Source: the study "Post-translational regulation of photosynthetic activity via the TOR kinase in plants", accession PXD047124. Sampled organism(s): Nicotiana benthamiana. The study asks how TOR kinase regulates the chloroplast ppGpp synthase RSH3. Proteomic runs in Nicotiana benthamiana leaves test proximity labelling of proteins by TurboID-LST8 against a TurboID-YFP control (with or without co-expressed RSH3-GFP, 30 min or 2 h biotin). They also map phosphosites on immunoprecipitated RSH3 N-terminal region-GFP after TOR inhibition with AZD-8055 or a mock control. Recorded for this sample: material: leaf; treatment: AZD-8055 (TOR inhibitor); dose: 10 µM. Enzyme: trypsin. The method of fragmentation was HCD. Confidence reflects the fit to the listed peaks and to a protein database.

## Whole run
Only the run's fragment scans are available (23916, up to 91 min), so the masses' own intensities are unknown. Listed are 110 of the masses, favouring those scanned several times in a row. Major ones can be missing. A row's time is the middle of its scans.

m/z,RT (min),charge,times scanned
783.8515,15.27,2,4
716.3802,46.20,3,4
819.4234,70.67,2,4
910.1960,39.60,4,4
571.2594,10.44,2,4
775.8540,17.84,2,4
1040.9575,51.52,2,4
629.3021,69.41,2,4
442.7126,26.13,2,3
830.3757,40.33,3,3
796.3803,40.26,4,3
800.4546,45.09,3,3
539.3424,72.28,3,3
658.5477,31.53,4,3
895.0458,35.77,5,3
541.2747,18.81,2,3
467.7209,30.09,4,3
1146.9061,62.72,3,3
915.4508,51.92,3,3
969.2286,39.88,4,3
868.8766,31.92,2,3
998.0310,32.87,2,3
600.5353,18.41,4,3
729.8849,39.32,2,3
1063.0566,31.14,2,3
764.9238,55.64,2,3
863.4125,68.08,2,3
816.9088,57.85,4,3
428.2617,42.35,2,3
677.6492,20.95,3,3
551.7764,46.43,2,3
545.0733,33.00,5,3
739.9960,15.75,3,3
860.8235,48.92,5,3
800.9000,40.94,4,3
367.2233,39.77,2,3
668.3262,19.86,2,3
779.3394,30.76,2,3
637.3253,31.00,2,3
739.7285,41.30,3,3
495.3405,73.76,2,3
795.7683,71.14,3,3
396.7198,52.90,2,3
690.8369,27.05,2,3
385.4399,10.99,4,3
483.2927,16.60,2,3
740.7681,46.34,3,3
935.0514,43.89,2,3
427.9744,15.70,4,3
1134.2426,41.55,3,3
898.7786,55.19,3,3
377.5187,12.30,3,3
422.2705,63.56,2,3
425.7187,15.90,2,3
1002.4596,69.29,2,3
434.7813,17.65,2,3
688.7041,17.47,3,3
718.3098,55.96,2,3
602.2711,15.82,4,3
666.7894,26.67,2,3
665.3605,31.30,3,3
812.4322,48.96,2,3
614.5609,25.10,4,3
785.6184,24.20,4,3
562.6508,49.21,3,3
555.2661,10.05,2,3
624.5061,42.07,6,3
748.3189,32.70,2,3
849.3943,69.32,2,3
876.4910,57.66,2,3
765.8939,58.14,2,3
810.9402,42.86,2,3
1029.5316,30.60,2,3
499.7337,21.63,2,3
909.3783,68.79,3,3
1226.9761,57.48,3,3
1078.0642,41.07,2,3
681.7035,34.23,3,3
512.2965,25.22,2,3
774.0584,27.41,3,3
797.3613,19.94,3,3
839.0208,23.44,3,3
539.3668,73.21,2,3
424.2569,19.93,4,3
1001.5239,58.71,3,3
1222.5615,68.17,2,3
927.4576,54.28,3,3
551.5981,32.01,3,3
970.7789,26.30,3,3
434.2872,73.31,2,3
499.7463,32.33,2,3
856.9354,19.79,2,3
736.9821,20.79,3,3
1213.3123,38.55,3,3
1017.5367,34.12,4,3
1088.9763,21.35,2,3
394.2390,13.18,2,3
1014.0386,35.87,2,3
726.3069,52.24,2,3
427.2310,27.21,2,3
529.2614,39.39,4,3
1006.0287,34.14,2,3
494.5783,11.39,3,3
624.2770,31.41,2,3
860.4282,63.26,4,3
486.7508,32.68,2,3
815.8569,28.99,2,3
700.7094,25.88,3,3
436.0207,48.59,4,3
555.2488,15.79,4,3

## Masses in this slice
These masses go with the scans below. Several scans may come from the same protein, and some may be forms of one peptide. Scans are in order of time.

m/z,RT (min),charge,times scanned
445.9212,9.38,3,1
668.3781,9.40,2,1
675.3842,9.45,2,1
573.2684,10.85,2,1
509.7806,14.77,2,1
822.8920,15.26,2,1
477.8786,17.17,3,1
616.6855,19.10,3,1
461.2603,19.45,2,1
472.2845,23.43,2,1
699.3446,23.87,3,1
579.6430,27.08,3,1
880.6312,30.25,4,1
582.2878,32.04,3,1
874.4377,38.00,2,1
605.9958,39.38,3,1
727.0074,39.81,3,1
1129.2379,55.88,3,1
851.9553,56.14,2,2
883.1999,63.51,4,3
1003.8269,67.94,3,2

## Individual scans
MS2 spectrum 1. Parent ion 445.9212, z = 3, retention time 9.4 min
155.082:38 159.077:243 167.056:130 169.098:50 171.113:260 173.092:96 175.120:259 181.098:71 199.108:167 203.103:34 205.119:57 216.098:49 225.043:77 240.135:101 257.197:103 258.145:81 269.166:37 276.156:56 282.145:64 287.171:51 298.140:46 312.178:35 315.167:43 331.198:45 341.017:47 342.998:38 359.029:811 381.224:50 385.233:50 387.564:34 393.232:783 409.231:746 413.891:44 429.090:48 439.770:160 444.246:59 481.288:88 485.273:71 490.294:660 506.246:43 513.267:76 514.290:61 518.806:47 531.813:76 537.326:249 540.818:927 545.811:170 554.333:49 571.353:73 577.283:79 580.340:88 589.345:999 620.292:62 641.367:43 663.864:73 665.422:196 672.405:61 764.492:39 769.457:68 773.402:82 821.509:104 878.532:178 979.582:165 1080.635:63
Peak labels: 175.12 = y1 +R, 312.18 = y2 +H, 409.23 = y3 +P, 205.12 = y3^2, 537.33 = y4 +K, 269.17 = y4^2, 665.42 = y5 +K, 764.49 = y6 +V, 821.51 = y7 +G, 878.53 = y8 +G, 439.77 = y8^2, 979.58 = y9 +T, 490.29 = y9^2, 1080.64 = y10 +T, 540.82 = y10^2, 589.35 = y11^2 +P, 393.23 = y11^3, 159.08 = b2 +SA, 481.29 = y9-H2O^2, 531.81 = y10-H2O^2, 580.34 = y11-H2O^2, 169.10 = internal-AP, 171.11 = internal-PT-CO, 181.10 = internal-PT-H2O, 199.11 = internal-PT, 203.10 = internal-TT, 216.10 = internal-TGG, 257.20 = internal-KK, 315.17 = internal-TGGV, 513.27 = internal-PTTGGV
Plausible peptides:
- SAPTTGGVKKPHR | 0.99

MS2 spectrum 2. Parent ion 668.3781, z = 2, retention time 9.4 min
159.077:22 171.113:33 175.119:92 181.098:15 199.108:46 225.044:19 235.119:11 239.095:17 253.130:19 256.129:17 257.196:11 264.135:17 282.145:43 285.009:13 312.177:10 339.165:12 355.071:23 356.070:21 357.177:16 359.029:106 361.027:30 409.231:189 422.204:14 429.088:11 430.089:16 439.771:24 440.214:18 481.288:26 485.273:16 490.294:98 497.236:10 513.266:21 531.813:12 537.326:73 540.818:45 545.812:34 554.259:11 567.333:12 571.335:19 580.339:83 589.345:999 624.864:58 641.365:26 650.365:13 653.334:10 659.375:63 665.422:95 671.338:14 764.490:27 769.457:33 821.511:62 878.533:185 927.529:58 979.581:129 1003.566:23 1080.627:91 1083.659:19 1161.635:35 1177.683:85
The same neutral mass as scan 1, in a different charge state and at about the same time. Recurring here: scan 1's y7, y8, y8^2, y9, y9^2, y10, y10^2 and y11^2.
Peak labels: 175.12 = y1 +R, 312.18 = y2 +H, 409.23 = y3 +P, 537.33 = y4 +K, 665.42 = y5 +K, 764.49 = y6 +V, 821.51 = y7 +G, 878.53 = y8 +G, 439.77 = y8^2, 979.58 = y9 +T, 490.29 = y9^2, 1080.63 = y10 +T, 540.82 = y10^2, 1177.68 = y11 +P, 589.35 = y11^2, 624.86 = y12^2 +A, 159.08 = b2 +SA, 256.13 = b3 +P, 357.18 = b4 +T, 671.34 = b8, 927.53 = b10 +KK, 1161.64 = b12 +PH, 481.29 = y9-H2O^2, 531.81 = y10-H2O^2, 580.34 = y11-H2O^2, 339.17 = b4-H2O, 440.21 = b5-H2O, 497.24 = b6-H2O, 554.26 = b7-H2O, 659.38 = p-H2O^2, 171.11 = internal-PT-CO, 181.10 = internal-PT-H2O, 199.11 = internal-PT, 235.12 = internal-PH, 257.20 = internal-KK, 513.27 = internal-PTTGGV
Plausible peptides:
- SAPTTGGVKKPHR | 0.99

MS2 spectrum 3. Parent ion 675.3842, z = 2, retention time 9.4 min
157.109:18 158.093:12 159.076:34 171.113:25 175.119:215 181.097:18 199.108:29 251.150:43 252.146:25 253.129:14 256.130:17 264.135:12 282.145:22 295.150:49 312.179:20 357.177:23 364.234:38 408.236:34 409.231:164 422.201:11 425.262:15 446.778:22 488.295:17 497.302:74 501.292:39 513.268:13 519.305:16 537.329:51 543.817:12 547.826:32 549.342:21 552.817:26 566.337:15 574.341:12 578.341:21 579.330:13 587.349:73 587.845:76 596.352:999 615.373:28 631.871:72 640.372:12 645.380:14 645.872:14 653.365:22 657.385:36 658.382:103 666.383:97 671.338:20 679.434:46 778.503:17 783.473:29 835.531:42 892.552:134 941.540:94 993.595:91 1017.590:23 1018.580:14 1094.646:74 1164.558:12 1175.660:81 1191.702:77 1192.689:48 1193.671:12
Relative to scan 1, the neutral mass is about 14.01 Da heavier. The peaks in common include scan 1's b2, y1, y2, y3 and y4. Moved by the same mass, divided by the ion's charge: that scan's y5 to 679.43, y6 to 778.50, y7 to 835.53, y8 to 892.55, y8^2 to 446.78.
Peak labels: 175.12 = y1 +R, 312.18 = y2 +H, 409.23 = y3 +P, 537.33 = y4 +K, 679.43 = y5 +K[Methyl], 778.50 = y6 +V, 835.53 = y7 +G, 892.55 = y8 +G, 446.78 = y8^2, 993.60 = y9 +T, 497.30 = y9^2, 1094.65 = y10 +T, 547.83 = y10^2, 1191.70 = y11 +P, 596.35 = y11^2, 631.87 = y12^2 +A, 159.08 = b2 +SA, 256.13 = b3 +P, 357.18 = b4 +T, 671.34 = b8, 941.54 = b10 +K[Methyl]K, 1175.66 = b12 +PH, 157.11 = y1-H2O, 158.09 = y1-NH3, 295.15 = y2-NH3, 488.30 = y9-H2O^2, 587.35 = y11-H2O^2, 587.85 = y11-NH3^2, 579.33 = b12-H2O^2, 666.38 = p-H2O^2, 171.11 = internal-PT-CO, 181.10 = internal-PT-H2O, 199.11 = internal-PT, 513.27 = internal-PTTGGV
Plausible peptides:
- SAPTTGGVK[Methyl]KPHR | 0.85

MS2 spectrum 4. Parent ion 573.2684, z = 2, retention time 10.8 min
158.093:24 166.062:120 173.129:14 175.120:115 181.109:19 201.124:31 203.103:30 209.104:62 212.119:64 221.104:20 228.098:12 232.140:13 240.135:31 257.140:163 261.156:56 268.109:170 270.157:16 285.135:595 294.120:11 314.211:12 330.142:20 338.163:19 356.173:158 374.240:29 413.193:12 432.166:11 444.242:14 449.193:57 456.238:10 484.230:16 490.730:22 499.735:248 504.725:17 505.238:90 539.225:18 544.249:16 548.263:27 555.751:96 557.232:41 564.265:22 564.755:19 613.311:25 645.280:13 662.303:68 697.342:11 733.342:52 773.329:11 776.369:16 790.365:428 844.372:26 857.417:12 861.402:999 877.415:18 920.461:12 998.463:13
Peak labels: 733.34 = y6, 790.37 = y7 +G, 861.40 = y8 +A, 998.46 = y9 +H, 499.74 = y9^2, 285.14 = b2 +FH, 356.17 = b3 +A, 413.19 = b4 +G, 490.73 = y9-H2O^2, 338.16 = b3-H2O, 257.14 = a2, 564.27 = p-H2O^2, 564.76 = p-NH3^2, 181.11 = internal-HA-CO, 209.10 = internal-HA
Plausible peptides:
- FHAGPPYEDI | 0.98

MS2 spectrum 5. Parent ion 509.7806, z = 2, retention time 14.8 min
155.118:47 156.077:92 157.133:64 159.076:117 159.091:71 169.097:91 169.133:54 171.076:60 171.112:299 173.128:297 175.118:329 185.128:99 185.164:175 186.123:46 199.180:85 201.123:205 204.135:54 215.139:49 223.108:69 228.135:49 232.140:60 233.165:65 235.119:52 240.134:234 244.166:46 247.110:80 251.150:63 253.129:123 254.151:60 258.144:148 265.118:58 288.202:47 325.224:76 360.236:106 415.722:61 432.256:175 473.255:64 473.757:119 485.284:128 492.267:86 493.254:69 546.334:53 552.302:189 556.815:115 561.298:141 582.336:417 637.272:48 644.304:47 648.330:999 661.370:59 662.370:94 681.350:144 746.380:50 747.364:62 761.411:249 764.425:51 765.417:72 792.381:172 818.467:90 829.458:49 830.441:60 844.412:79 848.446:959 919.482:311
Peak labels: 175.12 = y1 +R, 288.20 = y2 +I, 432.26 = y4 +GS, 561.30 = y5 +E, 648.33 = y6 +S, 761.41 = y7 +I, 848.45 = y8 +S, 919.48 = y9 +A, 171.11 = b2 +VA, 258.14 = b3 +S, 830.44 = y8-H2O, 415.72 = y8-H2O^2, 240.13 = b3-H2O, 159.08 = internal-AS, 173.13 = internal-SI-CO, 201.12 = internal-SI
Plausible peptides:
- VASISEGSIR | 0.99

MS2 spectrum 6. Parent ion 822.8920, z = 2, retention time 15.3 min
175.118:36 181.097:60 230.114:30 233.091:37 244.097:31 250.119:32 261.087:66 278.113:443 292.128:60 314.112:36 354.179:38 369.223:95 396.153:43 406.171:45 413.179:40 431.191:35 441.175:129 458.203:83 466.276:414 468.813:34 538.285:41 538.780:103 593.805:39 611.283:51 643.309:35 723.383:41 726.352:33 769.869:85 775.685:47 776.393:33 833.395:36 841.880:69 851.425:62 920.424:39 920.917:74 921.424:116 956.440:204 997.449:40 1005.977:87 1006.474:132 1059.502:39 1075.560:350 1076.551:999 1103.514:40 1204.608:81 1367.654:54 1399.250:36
Peak labels: 175.12 = y1 +R, 369.22 = y3 +PP, 466.28 = y4 +P, 723.38 = y6 +QQ[Deamidated], 851.43 = y7 +Q, 1076.55 = y9 +PQ, 538.78 = y9^2, 1204.61 = y10 +Q, 1367.65 = y11 +Y, 278.11 = b2 +YN, 441.18 = b3 +Y, 1059.50 = y9-NH3, 261.09 = b2-NH3, 250.12 = a2, 413.18 = a3, 292.13 = internal-YQ, 354.18 = internal-QPQ, 406.17 = internal-NYQ
Plausible peptides:
- YNYQPQQQQ[Deamidated]PPPR | 0.55
- YNYQPQQQ[Deamidated]QPPPR | 0.40

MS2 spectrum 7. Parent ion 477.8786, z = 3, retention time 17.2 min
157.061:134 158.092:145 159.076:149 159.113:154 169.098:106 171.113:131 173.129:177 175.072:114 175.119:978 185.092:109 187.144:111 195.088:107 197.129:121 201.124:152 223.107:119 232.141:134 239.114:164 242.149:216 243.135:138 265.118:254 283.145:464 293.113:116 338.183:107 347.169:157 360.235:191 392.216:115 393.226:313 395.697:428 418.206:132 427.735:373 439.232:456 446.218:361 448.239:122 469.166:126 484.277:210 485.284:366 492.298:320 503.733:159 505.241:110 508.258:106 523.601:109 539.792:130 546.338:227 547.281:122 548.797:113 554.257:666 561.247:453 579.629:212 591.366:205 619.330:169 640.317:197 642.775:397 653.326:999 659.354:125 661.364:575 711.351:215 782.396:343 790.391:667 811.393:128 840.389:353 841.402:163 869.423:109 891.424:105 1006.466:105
Peak labels: 175.12 = y1 +R, 338.18 = y2 +Y, 439.23 = y3 +T, 554.26 = y4 +D, 653.33 = y5 +V, 790.39 = y6 +H, 395.70 = y6^2, 891.42 = y7 +T, 446.22 = y7^2, 1006.47 = y8 +D, 503.73 = y8^2, 561.25 = y9^2 +D, 642.78 = y10^2 +Y, 158.09 = y1-NH3, 283.15 = a2, 239.11 = internal-TH, 265.12 = internal-TY, 469.17 = internal-DDTH
Plausible peptides:
- FYDDTHVDTYR | 0.99
Probable co-eluting peptide: NGRPSGAAEVVFAR (3+), giving 393.23 = y3, 591.37 = y5, 640.32 = b7, 711.35 = b8

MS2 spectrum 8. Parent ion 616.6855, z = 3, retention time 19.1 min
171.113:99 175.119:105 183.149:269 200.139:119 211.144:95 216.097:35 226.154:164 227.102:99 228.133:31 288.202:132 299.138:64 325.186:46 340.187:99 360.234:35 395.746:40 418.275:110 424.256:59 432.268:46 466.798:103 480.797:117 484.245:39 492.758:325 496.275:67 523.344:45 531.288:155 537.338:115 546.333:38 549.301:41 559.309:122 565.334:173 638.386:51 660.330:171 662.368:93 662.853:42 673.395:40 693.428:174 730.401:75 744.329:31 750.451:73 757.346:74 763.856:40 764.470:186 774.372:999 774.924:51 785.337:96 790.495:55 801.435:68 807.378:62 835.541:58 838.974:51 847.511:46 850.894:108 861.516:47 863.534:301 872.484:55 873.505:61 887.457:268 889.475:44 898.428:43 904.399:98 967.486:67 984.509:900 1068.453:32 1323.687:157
Peak labels: 175.12 = y1 +R, 288.20 = y2 +I, 531.29 = y4 +NE, 660.33 = y5 +E, 774.37 = y6 +N, 887.46 = y7 +I, 984.51 = y8 +P, 492.76 = y8^2, 549.30 = y9^2 +I, 1323.69 = y11 +PE, 774.92 = y13^2 +PK, 838.97 = y14^2 +K, 171.11 = b2 +VA, 750.45 = b7, 863.53 = b8 +I, 432.27 = b8^2, 480.80 = b9^2 +P, 537.34 = b10^2 +I, 757.35 = y6-NH3, 967.49 = y8-NH3, 484.25 = y8-NH3^2, 835.54 = a8, 183.15 = internal-IP-CO, 200.14 = internal-AK, 211.14 = internal-IP, 226.15 = internal-KP, 227.10 = internal-PE, 228.13 = internal-IN, 325.19 = internal-PIN, 340.19 = internal-PEI, 565.33 = internal-PKPEI
Plausible peptides:
- VAKPKPEIPINENEIR via the M+1 peak | 0.99

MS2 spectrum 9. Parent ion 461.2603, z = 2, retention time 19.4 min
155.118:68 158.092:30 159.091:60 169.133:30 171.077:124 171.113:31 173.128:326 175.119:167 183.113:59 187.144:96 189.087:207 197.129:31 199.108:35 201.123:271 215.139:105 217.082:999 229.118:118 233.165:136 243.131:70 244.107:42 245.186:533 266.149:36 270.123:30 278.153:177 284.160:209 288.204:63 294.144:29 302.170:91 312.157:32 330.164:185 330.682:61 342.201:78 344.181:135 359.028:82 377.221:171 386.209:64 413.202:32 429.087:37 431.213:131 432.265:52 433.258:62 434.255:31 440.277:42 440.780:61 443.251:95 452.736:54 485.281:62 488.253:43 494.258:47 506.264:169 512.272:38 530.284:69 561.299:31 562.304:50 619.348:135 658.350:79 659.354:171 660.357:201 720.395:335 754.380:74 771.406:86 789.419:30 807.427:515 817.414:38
Peak labels: no ion series assigned
Plausible peptides: no reliable match

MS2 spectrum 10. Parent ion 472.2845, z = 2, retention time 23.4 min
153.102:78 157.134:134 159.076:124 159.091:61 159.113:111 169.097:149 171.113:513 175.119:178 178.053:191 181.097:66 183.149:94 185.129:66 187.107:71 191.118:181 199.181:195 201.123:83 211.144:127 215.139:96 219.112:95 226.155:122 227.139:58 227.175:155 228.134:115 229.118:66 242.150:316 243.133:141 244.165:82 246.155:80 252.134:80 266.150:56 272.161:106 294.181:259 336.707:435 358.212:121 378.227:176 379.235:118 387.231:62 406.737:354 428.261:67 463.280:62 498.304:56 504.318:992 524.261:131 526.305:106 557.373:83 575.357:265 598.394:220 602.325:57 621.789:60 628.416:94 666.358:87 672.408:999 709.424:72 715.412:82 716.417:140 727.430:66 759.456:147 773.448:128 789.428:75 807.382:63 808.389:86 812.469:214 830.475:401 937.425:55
Peak labels: 294.18 = y2 +FK, 504.32 = y4 +PL, 575.36 = y5 +A, 672.41 = y6 +P, 336.71 = y6^2, 773.45 = y7 +T, 387.23 = y7^2, 830.48 = y8 +G, 171.11 = b2 +IG, 272.16 = b3 +T, 378.23 = y7-H2O^2, 812.47 = y8-H2O, 406.74 = y8-H2O^2, 153.10 = b2-H2O, 244.17 = a3, 463.28 = p-H2O^2, 159.08 = internal-GT, 169.10 = internal-PA, 183.15 = internal-PL-CO, 211.14 = internal-PL, 266.15 = internal-PAP, 358.21 = internal-PLF, 379.24 = internal-PAPL, 526.31 = internal-PAPLF
Plausible peptides:
- IGTPAPLFK | 0.90

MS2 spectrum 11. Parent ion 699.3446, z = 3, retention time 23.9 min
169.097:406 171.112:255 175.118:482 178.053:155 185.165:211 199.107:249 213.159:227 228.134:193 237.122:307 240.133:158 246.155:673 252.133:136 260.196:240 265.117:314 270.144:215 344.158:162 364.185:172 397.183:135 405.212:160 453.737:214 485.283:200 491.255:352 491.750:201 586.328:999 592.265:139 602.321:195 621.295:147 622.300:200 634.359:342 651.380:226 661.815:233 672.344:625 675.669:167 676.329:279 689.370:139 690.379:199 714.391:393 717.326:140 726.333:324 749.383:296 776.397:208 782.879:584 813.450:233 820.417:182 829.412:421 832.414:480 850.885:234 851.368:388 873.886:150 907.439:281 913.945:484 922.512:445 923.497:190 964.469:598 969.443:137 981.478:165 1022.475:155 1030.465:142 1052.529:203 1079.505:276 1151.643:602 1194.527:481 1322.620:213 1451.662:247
Peak labels: 260.20 = y2 +IK, 634.36 = y5 +TC[Carbamidomethyl]I, 749.38 = y6 +D, 820.42 = y7 +A, 1022.48 = y9 +DS, 1079.51 = y10 +G, 1194.53 = y11 +D, 1322.62 = y12 +K, 661.82 = y12^2, 1451.66 = y13 +E, 726.33 = y13^2, 782.88 = y14^2 +I, 832.41 = y15^2 +V, 913.95 = y16^2 +Y, 964.47 = y17^2 +T, 675.67 = y18^3 +P, 169.10 = b2 +AP, 270.14 = b3 +T, 717.33 = y13-H2O^2, 252.13 = b3-H2O, 364.19 = internal-TYV
Plausible peptides:
- APTYVIEKDGDSADTC[Carbamidomethyl]IIK | 0.99

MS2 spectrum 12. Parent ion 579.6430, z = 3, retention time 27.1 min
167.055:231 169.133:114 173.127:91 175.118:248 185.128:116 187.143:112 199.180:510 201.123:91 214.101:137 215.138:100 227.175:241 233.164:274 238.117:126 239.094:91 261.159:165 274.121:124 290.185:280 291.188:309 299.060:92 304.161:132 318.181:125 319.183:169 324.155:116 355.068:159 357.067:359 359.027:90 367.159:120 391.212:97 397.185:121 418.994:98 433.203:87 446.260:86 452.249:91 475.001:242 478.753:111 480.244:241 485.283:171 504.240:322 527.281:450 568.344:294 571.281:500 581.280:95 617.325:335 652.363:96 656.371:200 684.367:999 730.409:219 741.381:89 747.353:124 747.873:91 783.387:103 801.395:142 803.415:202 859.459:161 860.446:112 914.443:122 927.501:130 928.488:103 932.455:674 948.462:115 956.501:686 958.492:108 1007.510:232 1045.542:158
Peak labels: 175.12 = y1 +R, 304.16 = y2 +E, 433.20 = y3 +E, 504.24 = y4 +A, 617.33 = y5 +L, 730.41 = y6 +L, 859.46 = y7 +E, 956.50 = y8 +P, 478.75 = y8^2, 527.28 = y9^2 +P, 741.38 = y13^2, 571.28 = b5, 684.37 = b6 +L, 391.21 = b7^2 +P, 1007.51 = b9 +PE, 656.37 = a6, 324.16 = internal-PPE
Plausible peptides:
- VRGEELPPELLAEER | 0.99

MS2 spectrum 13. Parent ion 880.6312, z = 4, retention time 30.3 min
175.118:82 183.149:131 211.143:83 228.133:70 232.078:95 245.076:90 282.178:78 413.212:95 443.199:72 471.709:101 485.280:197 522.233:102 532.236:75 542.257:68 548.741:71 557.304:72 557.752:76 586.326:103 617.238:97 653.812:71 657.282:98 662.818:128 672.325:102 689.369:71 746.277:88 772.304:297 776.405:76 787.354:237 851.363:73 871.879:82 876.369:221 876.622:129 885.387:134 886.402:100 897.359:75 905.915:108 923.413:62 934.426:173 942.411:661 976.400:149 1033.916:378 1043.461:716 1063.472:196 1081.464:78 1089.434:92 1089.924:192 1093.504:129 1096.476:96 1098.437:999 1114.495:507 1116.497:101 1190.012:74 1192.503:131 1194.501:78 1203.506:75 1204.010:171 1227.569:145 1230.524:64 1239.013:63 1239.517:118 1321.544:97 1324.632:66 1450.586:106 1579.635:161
Peak labels: 413.21 = y3 +HEK, 542.26 = y4 +E, 657.28 = y5 +D, 772.30 = y6 +D, 885.39 = y7 +L, 443.20 = y7^2, 942.41 = y8 +G, 471.71 = y8^2, 1043.46 = y9 +T, 522.23 = y9^2, 1114.50 = y10 +A, 557.75 = y10^2, 1227.57 = y11 +L, 1324.63 = y12 +P, 662.82 = y12^2, 557.30 = b5, 672.33 = b6 +D, 787.35 = b7 +D, 934.43 = b8 +F, 1063.47 = b9 +E, 532.24 = b9^2, 1192.50 = b10 +E, 1321.54 = b11 +E, 1450.59 = b12 +E, 1579.64 = b13 +E, 976.40 = b16^2 +KDE, 1033.92 = b17^2 +D, 1098.44 = b18^2 +E, 1203.51 = b20^2 +PL, 1239.01 = b21^2 +A, 1096.48 = y10-H2O, 548.74 = y10-H2O^2, 653.81 = y12-H2O^2, 1089.43 = b18-H2O^2, 1089.92 = b18-NH3^2, 1194.50 = b20-H2O^2, 1230.52 = b21-NH3^2, 876.37 = p-NH3^4, 183.15 = internal-PL-CO, 211.14 = internal-PL, 245.08 = internal-ED, 282.18 = internal-PLA, 876.62 = p-NH3^4 iso1, 1204.01 = b20^2 iso1, 1239.52 = b21^2 iso1
Plausible peptides:
- RSALEDDFEEEEEKDEDEPLATGLDDEHEK | 0.99

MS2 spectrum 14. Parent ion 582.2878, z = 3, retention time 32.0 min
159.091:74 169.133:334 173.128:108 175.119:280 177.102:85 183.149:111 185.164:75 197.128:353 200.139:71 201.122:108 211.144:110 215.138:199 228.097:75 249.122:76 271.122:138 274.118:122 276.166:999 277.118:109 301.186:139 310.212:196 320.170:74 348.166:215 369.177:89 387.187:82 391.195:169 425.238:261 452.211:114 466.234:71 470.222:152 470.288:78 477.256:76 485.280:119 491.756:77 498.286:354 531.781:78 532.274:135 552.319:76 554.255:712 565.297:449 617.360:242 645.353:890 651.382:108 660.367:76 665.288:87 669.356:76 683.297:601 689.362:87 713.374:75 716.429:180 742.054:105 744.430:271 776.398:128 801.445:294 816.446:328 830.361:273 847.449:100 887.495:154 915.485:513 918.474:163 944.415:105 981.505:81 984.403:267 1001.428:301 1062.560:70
Peak labels: 175.12 = y1 +R, 276.17 = y2 +T, 391.20 = y3 +D, 554.26 = y4 +Y, 683.30 = y5 +E, 830.36 = y6 +F, 944.42 = y7 +N, 1001.43 = y8 +G, 498.29 = b4, 645.35 = b5 +F, 744.43 = b6 +V, 801.45 = b7 +G, 915.49 = b8 +N, 1062.56 = b9 +F, 531.78 = b9^2, 665.29 = y5-H2O, 984.40 = y8-NH3, 271.12 = b2-NH3, 470.29 = a4, 617.36 = a5, 716.43 = a6, 887.50 = a8, 183.15 = internal-PI-CO, 211.14 = internal-PI, 249.12 = internal-FE-CO, 277.12 = internal-FE
Plausible peptides:
- MRPIFVGNFEYDTR | 0.99

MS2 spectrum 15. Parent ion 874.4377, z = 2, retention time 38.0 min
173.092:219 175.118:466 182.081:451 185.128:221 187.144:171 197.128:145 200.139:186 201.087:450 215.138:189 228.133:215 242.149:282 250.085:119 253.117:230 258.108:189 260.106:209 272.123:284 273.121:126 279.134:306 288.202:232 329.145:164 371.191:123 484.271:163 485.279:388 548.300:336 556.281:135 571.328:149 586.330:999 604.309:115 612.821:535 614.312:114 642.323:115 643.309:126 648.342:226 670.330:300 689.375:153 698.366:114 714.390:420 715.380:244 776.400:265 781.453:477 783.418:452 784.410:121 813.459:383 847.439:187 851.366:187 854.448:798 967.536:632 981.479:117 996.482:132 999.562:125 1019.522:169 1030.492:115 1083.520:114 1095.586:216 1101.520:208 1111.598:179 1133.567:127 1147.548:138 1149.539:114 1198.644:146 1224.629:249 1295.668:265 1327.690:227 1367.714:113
Peak labels: 182.08 = y1 +Y, 253.12 = y2 +A, 670.33 = b6, 783.42 = b7 +L, 854.45 = b8 +A, 967.54 = b9 +L, 484.27 = b9^2, 1095.59 = b10 +Q, 548.30 = b10^2, 1224.63 = b11 +E, 612.82 = b11^2, 1295.67 = b12 +A, 648.34 = b12^2, 604.31 = b11-NH3^2, 272.12 = internal-EAA, 329.15 = internal-QEA, 371.19 = internal-LQE
Plausible peptides:
- FQSHAVLALQEAAEAY | 0.99

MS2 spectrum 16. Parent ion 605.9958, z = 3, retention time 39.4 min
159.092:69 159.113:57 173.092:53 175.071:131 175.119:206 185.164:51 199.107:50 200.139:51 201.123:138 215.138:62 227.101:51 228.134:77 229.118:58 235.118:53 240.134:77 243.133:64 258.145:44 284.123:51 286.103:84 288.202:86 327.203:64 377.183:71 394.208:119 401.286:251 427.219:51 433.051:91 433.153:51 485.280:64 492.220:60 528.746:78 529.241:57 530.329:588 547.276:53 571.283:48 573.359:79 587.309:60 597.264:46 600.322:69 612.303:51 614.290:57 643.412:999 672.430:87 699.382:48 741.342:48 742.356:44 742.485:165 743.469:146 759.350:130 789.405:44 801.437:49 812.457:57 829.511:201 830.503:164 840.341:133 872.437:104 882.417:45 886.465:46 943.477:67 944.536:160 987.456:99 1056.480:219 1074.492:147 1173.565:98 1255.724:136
Peak labels: 175.12 = y1 +R, 288.20 = y2 +L, 401.29 = y3 +I, 530.33 = y4 +E, 643.41 = y5 +L, 742.49 = y6 +V, 829.51 = y7 +S, 944.54 = y8 +D, 1255.72 = y11 +PTI, 175.07 = b2 +SS, 433.15 = b4 +EE, 759.35 = b7 +KPT, 872.44 = b8 +I, 987.46 = b9 +D, 1074.49 = b10 +S, 1173.57 = b11 +V, 812.46 = y14-H2O^2, 286.10 = b3-H2O, 741.34 = b7-H2O, 1056.48 = b10-H2O, 528.75 = b10-H2O^2, 529.24 = b10-NH3^2, 600.32 = p-NH3^3, 199.11 = internal-PT, 201.12 = internal-ID-CO, 215.14 = internal-TI, 229.12 = internal-ID, 240.13 = internal-EK-H2O, 243.13 = internal-LE, 258.15 = internal-EK, 327.20 = internal-KPT, 427.22 = internal-PTID
Plausible peptides:
- SSEEKPTIDSVLEILR | 0.99

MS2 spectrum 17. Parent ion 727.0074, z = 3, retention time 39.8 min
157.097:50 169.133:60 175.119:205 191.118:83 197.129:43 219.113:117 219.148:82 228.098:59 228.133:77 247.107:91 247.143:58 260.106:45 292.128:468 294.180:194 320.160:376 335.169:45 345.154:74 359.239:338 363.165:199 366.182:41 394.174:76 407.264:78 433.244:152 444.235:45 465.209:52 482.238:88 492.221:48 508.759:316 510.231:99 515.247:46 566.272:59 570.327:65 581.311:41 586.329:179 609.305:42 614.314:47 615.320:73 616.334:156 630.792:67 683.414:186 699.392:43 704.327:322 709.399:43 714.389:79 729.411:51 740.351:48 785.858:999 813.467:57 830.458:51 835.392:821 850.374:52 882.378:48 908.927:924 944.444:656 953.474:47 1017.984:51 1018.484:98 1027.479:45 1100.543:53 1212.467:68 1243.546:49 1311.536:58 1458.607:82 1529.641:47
Peak labels: 175.12 = y1 +R, 359.24 = y3 +AI, 616.33 = y6 +AAD, 444.24 = y8^2 +RD, 508.76 = y9^2 +E, 566.27 = y10^2 +D, 630.79 = y11^2 +E, 704.33 = y12^2 +F, 785.86 = y13^2 +Y, 835.39 = y14^2 +V, 908.93 = y15^2 +F, 944.44 = y16^2 +A, 1017.98 = y17^2 +F, 292.13 = b3 +SGF, 363.17 = b4 +A, 510.23 = b5 +F, 609.31 = b6 +V, 1243.55 = y11-NH3, 345.15 = b4-H2O, 492.22 = b5-H2O, 335.17 = a4, 482.24 = a5, 581.31 = a6, 191.12 = internal-FA-CO, 219.11 = internal-FA, 219.15 = internal-FV-CO, 247.14 = internal-FV, 366.18 = internal-FAF, 1018.48 = y17^2 iso1
Plausible peptides:
- SGFAFVYFEDERDAADAIR | 0.99

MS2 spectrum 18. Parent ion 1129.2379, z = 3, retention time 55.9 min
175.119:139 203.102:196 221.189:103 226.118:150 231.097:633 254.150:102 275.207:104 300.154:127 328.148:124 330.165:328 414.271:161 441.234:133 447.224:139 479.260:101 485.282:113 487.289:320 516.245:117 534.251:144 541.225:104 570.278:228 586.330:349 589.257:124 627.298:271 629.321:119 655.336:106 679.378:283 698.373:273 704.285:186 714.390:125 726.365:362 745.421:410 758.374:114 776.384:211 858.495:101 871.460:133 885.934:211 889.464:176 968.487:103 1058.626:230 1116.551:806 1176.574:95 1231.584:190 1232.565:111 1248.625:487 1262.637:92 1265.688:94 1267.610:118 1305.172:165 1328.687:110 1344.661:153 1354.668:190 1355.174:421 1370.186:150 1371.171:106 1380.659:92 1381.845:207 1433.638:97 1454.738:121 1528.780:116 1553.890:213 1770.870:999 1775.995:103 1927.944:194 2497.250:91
Peak labels: 275.21 = y2 +KK, 487.29 = y4 +PD, 1116.55 = y9, 1231.58 = y10 +D, 1344.66 = y11 +L, 1770.87 = y15, 885.93 = y15^2, 1248.63 = y22^2, 1305.17 = y23^2 +I, 1454.74 = y26^2 +GLE, 231.10 = b2 +TE, 330.17 = b3 +V, 534.25 = b5 +FG, 776.38 = b7 +LE, 889.46 = b8 +I, 1927.94 = b18, 2497.25 = b23, 516.25 = b5-H2O, 629.32 = b6-H2O, 758.37 = b7-H2O, 871.46 = b8-H2O, 203.10 = a2, 254.15 = internal-GVP, 300.15 = internal-GLE, 328.15 = internal-PTE, 441.23 = internal-EIPT, 447.22 = internal-FGLE, 570.28 = internal-PTELE, 627.30 = internal-PTELEG
Plausible peptides:
- TEVFGLEIPTELEGVPSEILDPMNTWPDKK via the M+1 peak | 0.90

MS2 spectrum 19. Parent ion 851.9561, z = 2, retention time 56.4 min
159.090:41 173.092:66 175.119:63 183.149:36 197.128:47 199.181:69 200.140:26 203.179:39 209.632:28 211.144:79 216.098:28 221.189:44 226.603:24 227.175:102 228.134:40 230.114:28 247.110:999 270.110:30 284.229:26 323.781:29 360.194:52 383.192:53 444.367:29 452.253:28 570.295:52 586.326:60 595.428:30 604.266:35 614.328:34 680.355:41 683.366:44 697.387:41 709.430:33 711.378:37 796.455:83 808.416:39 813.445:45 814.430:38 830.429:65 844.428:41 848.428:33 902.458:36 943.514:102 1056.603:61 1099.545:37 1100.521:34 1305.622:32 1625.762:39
Peak labels: no ion series assigned
Plausible peptides: none found

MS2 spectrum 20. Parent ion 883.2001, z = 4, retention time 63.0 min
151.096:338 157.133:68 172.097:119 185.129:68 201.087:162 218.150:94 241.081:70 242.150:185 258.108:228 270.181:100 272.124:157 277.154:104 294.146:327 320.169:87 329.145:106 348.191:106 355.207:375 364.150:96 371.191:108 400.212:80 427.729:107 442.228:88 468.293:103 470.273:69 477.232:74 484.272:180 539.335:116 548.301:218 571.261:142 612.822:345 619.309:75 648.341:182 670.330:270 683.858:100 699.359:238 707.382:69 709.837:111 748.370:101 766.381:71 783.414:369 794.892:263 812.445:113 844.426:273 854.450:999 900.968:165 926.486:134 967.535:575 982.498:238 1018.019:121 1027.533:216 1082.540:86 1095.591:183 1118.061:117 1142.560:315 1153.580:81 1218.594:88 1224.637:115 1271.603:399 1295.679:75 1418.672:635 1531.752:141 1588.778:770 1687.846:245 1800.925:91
Relative to scan 15, this peptide measures about 1781.91 Da heavier. Recurring here: scan 15's b9, b9^2, b10, b10^2, b11, b11^2, b12 and b12^2.
Peak labels: 218.15 = y2 +AK, 355.21 = y3 +H, 468.29 = y4 +I, 539.34 = y5 +A, 699.36 = y6 +C[Carbamidomethyl], 812.45 = y7 +L, 926.49 = y8 +N, 1027.53 = y9 +T, 1142.56 = y10 +D, 1271.60 = y11 +E, 1418.67 = y12 +F, 709.84 = y12^2, 1531.75 = y13 +L, 766.38 = y13^2, 1588.78 = y14 +G, 794.89 = y14^2, 1687.85 = y15 +V, 844.43 = y15^2, 1800.93 = y16 +L, 900.97 = y16^2, 982.50 = y17^2 +Y, 1018.02 = y18^2 +A, 1082.54 = y19^2 +E, 1118.06 = y20^2 +A, 1153.58 = y21^2 +A, 571.26 = b5, 670.33 = b6 +V, 783.41 = b7 +L, 854.45 = b8 +A, 427.73 = b8^2, 967.54 = b9 +L, 484.27 = b9^2, 1095.59 = b10 +Q, 548.30 = b10^2, 1224.64 = b11 +E, 612.82 = b11^2, 1295.68 = b12 +A, 648.34 = b12^2, 683.86 = b13^2 +A, 157.13 = internal-LA-CO, 185.13 = internal-LA, 201.09 = internal-EA, 242.15 = internal-LQ, 258.11 = internal-QE, 270.18 = internal-LVG, 272.12 = internal-EAA, 277.15 = internal-YL, 329.15 = internal-QEA, 348.19 = internal-AYL, 364.15 = internal-EAY, 371.19 = internal-LQE, 442.23 = internal-ALQE, 477.23 = internal-EAYL
Plausible peptides:
- FQSHAVLALQEAAEAYLVGLFEDTNLC[Carbamidomethyl]AIHAK | 0.99

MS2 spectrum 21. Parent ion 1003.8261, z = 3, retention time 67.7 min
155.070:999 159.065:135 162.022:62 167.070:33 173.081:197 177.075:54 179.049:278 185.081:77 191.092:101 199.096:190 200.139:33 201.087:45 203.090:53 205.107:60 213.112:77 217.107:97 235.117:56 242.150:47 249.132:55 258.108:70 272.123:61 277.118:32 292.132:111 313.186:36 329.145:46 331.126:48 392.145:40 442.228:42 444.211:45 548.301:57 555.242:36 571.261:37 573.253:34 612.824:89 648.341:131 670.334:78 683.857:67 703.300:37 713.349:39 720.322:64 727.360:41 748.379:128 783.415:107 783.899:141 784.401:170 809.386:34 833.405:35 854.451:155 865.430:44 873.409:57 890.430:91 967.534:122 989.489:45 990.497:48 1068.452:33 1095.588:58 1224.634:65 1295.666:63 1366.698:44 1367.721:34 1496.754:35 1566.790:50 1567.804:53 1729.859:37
Against scan 20, this peptide measures about 520.31 Da lighter. The peaks in common include scan 20's b9, b10, b10^2, b11, b11^2, b12, b12^2 and b13^2. Moved by the same mass: that scan's y6 to 179.05 (y1 here), y7 to 292.13 (y2 here), y14 to 1068.45 (y9 here).
Peak labels: 179.05 = y1 +C[Carbamidomethyl], 292.13 = y2 +L, 1068.45 = y9, 571.26 = b5, 670.33 = b6 +V, 783.42 = b7 +L, 854.45 = b8 +A, 967.53 = b9 +L, 1095.59 = b10 +Q, 548.30 = b10^2, 1224.63 = b11 +E, 612.82 = b11^2, 1295.67 = b12 +A, 648.34 = b12^2, 1366.70 = b13 +A, 683.86 = b13^2, 748.38 = b14^2 +E, 1566.79 = b15 +A, 783.90 = b15^2, 1729.86 = b16 +Y, 865.43 = b16^2, 272.12 = internal-EAA, 313.19 = internal-ALQ, 329.15 = internal-QEA, 331.13 = internal-DTN, 392.15 = internal-FED, 442.23 = internal-ALQE, 444.21 = internal-DTNL, 784.40 = b15^2 iso1, 1567.80 = b15 iso1
Plausible peptides:
- FQSHAVLALQEAAEAYLVGLFEDTNLC[Carbamidomethyl] | 0.99

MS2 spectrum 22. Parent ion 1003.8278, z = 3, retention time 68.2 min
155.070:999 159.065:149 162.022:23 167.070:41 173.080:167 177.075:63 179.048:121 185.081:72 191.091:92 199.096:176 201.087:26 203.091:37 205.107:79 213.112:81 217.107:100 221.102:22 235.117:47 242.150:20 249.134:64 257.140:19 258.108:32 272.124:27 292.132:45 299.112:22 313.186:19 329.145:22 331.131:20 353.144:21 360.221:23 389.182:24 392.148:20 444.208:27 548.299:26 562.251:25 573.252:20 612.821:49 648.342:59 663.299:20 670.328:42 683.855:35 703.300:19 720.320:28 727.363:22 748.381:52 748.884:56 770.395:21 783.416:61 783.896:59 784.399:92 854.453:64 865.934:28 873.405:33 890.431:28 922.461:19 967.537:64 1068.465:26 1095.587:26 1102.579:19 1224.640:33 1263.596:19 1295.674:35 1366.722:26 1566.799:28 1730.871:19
Same precursor as scan 21. The peaks in common include scan 21's b13, b13^2, b14^2, b15, b15^2, y1, y2 and y9.
Peak labels: 179.05 = y1 +C[Carbamidomethyl], 292.13 = y2 +L, 1068.47 = y9, 670.33 = b6, 783.42 = b7 +L, 854.45 = b8 +A, 967.54 = b9 +L, 1095.59 = b10 +Q, 548.30 = b10^2, 1224.64 = b11 +E, 612.82 = b11^2, 1295.67 = b12 +A, 648.34 = b12^2, 1366.72 = b13 +A, 683.86 = b13^2, 748.38 = b14^2 +E, 1566.80 = b15 +A, 783.90 = b15^2, 1263.60 = y11-NH3, 272.12 = internal-EAA, 313.19 = internal-ALQ, 329.15 = internal-QEA, 392.15 = internal-FED, 444.21 = internal-DTNL, 748.88 = b14^2 iso1, 784.40 = b15^2 iso1
Plausible peptides:
- FQSHAVLALQEAAEAYLVGLFEDTNLC[Carbamidomethyl] | 0.99

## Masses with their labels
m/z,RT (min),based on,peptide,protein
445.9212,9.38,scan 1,SAPTTGGVKKPHR,H3
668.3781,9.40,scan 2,SAPTTGGVKKPHR,H3
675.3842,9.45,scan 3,SAPTTGGVK[Methyl]KPHR,H3
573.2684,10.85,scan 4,FHAGPPYEDI,Splicing factor Cactin (A0A1U7XTK6)
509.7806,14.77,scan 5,VASISEGSIR,methionine--tRNA ligase (A0A1U7WZ83)
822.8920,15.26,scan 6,YNYQPQQQQ[Deamidated]PPPR (site uncertain),Nucleolar protein 3-like (A0A1U7X6S7)
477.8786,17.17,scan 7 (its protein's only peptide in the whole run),FYDDTHVDTYR,Zyxin (A0A1U7W3Y0) (rests on one peptide)
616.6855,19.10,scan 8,VAKPKPEIPINENEIR via the M+1 peak,Nucleolar protein 3-like (A0A1U7X6S7)
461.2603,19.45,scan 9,unknown,-
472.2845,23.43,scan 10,IGTPAPLFK,methionine--tRNA ligase (A0A1U7WZ83)
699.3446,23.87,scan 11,APTYVIEKDGDSADTC[Carbamidomethyl]IIK,Splicing factor Cactin (A0A1U7XTK6)
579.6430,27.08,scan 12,VRGEELPPELLAEER,Splicing factor Cactin (A0A1U7XTK6)
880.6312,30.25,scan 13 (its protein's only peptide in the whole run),RSALEDDFEEEEEKDEDEPLATGLDDEHEK,Pre-mRNA-splicing factor 38 (A0A1U7WT75) (rests on one peptide)
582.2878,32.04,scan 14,MRPIFVGNFEYDTR,Serine/arginine-rich splicing factor RS31 isoform X1 (A0A1U7X078)
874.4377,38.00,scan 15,FQSHAVLALQEAAEAY,H3
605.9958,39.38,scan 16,SSEEKPTIDSVLEILR,"Rho-N domain-containing protein 1, chloroplastic (A0A1U7WPP4)"
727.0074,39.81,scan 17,SGFAFVYFEDERDAADAIR,Serine/arginine-rich splicing factor RS31 isoform X1 (A0A1U7X078)
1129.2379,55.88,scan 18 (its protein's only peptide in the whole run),TEVFGLEIPTELEGVPSEILDPMNTWPDKK via the M+1 peak,phosphoenolpyruvate carboxykinase (ATP) (A0A1U7XED9) (rests on one peptide)
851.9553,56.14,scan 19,unknown,-
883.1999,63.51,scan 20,FQSHAVLALQEAAEAYLVGLFEDTNLC[Carbamidomethyl]AIHAK,H3
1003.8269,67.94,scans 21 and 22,FQSHAVLALQEAAEAYLVGLFEDTNLC[Carbamidomethyl],H3

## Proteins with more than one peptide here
- Scans 1, 2, 3, 15, 20, 21 and 22: 4 peptides of Histone H3.3 (H3, Q76N23, Nicotiana tabacum). These scans cover residues 29-41 and 85-116 of its 136 residues.
- Scans 4, 11 and 12: 3 peptides of Splicing factor Cactin (LOC104237733, A0A1U7XTK6, Nicotiana sylvestris). These scans cover residues 332-346 and 624-652 of its 691 residues.
- Scans 5 and 10: 2 peptides of methionine--tRNA ligase (LOC104228703, A0A1U7WZ83, Nicotiana sylvestris). These scans cover residues 563-571 and 796-805 of its 805 residues.
- Scans 6 and 8: 2 peptides of Nucleolar protein 3-like (LOC104235692, A0A1U7X6S7, Nicotiana sylvestris). These scans cover residues 7-22 and 148-160 of its 296 residues.
- Scans 14 and 17: 2 peptides of Serine/arginine-rich splicing factor RS31 isoform X1 (LOC104231715, A0A1U7X078, Nicotiana sylvestris). These scans cover residues 1-14 and 35-53 of its 240 residues.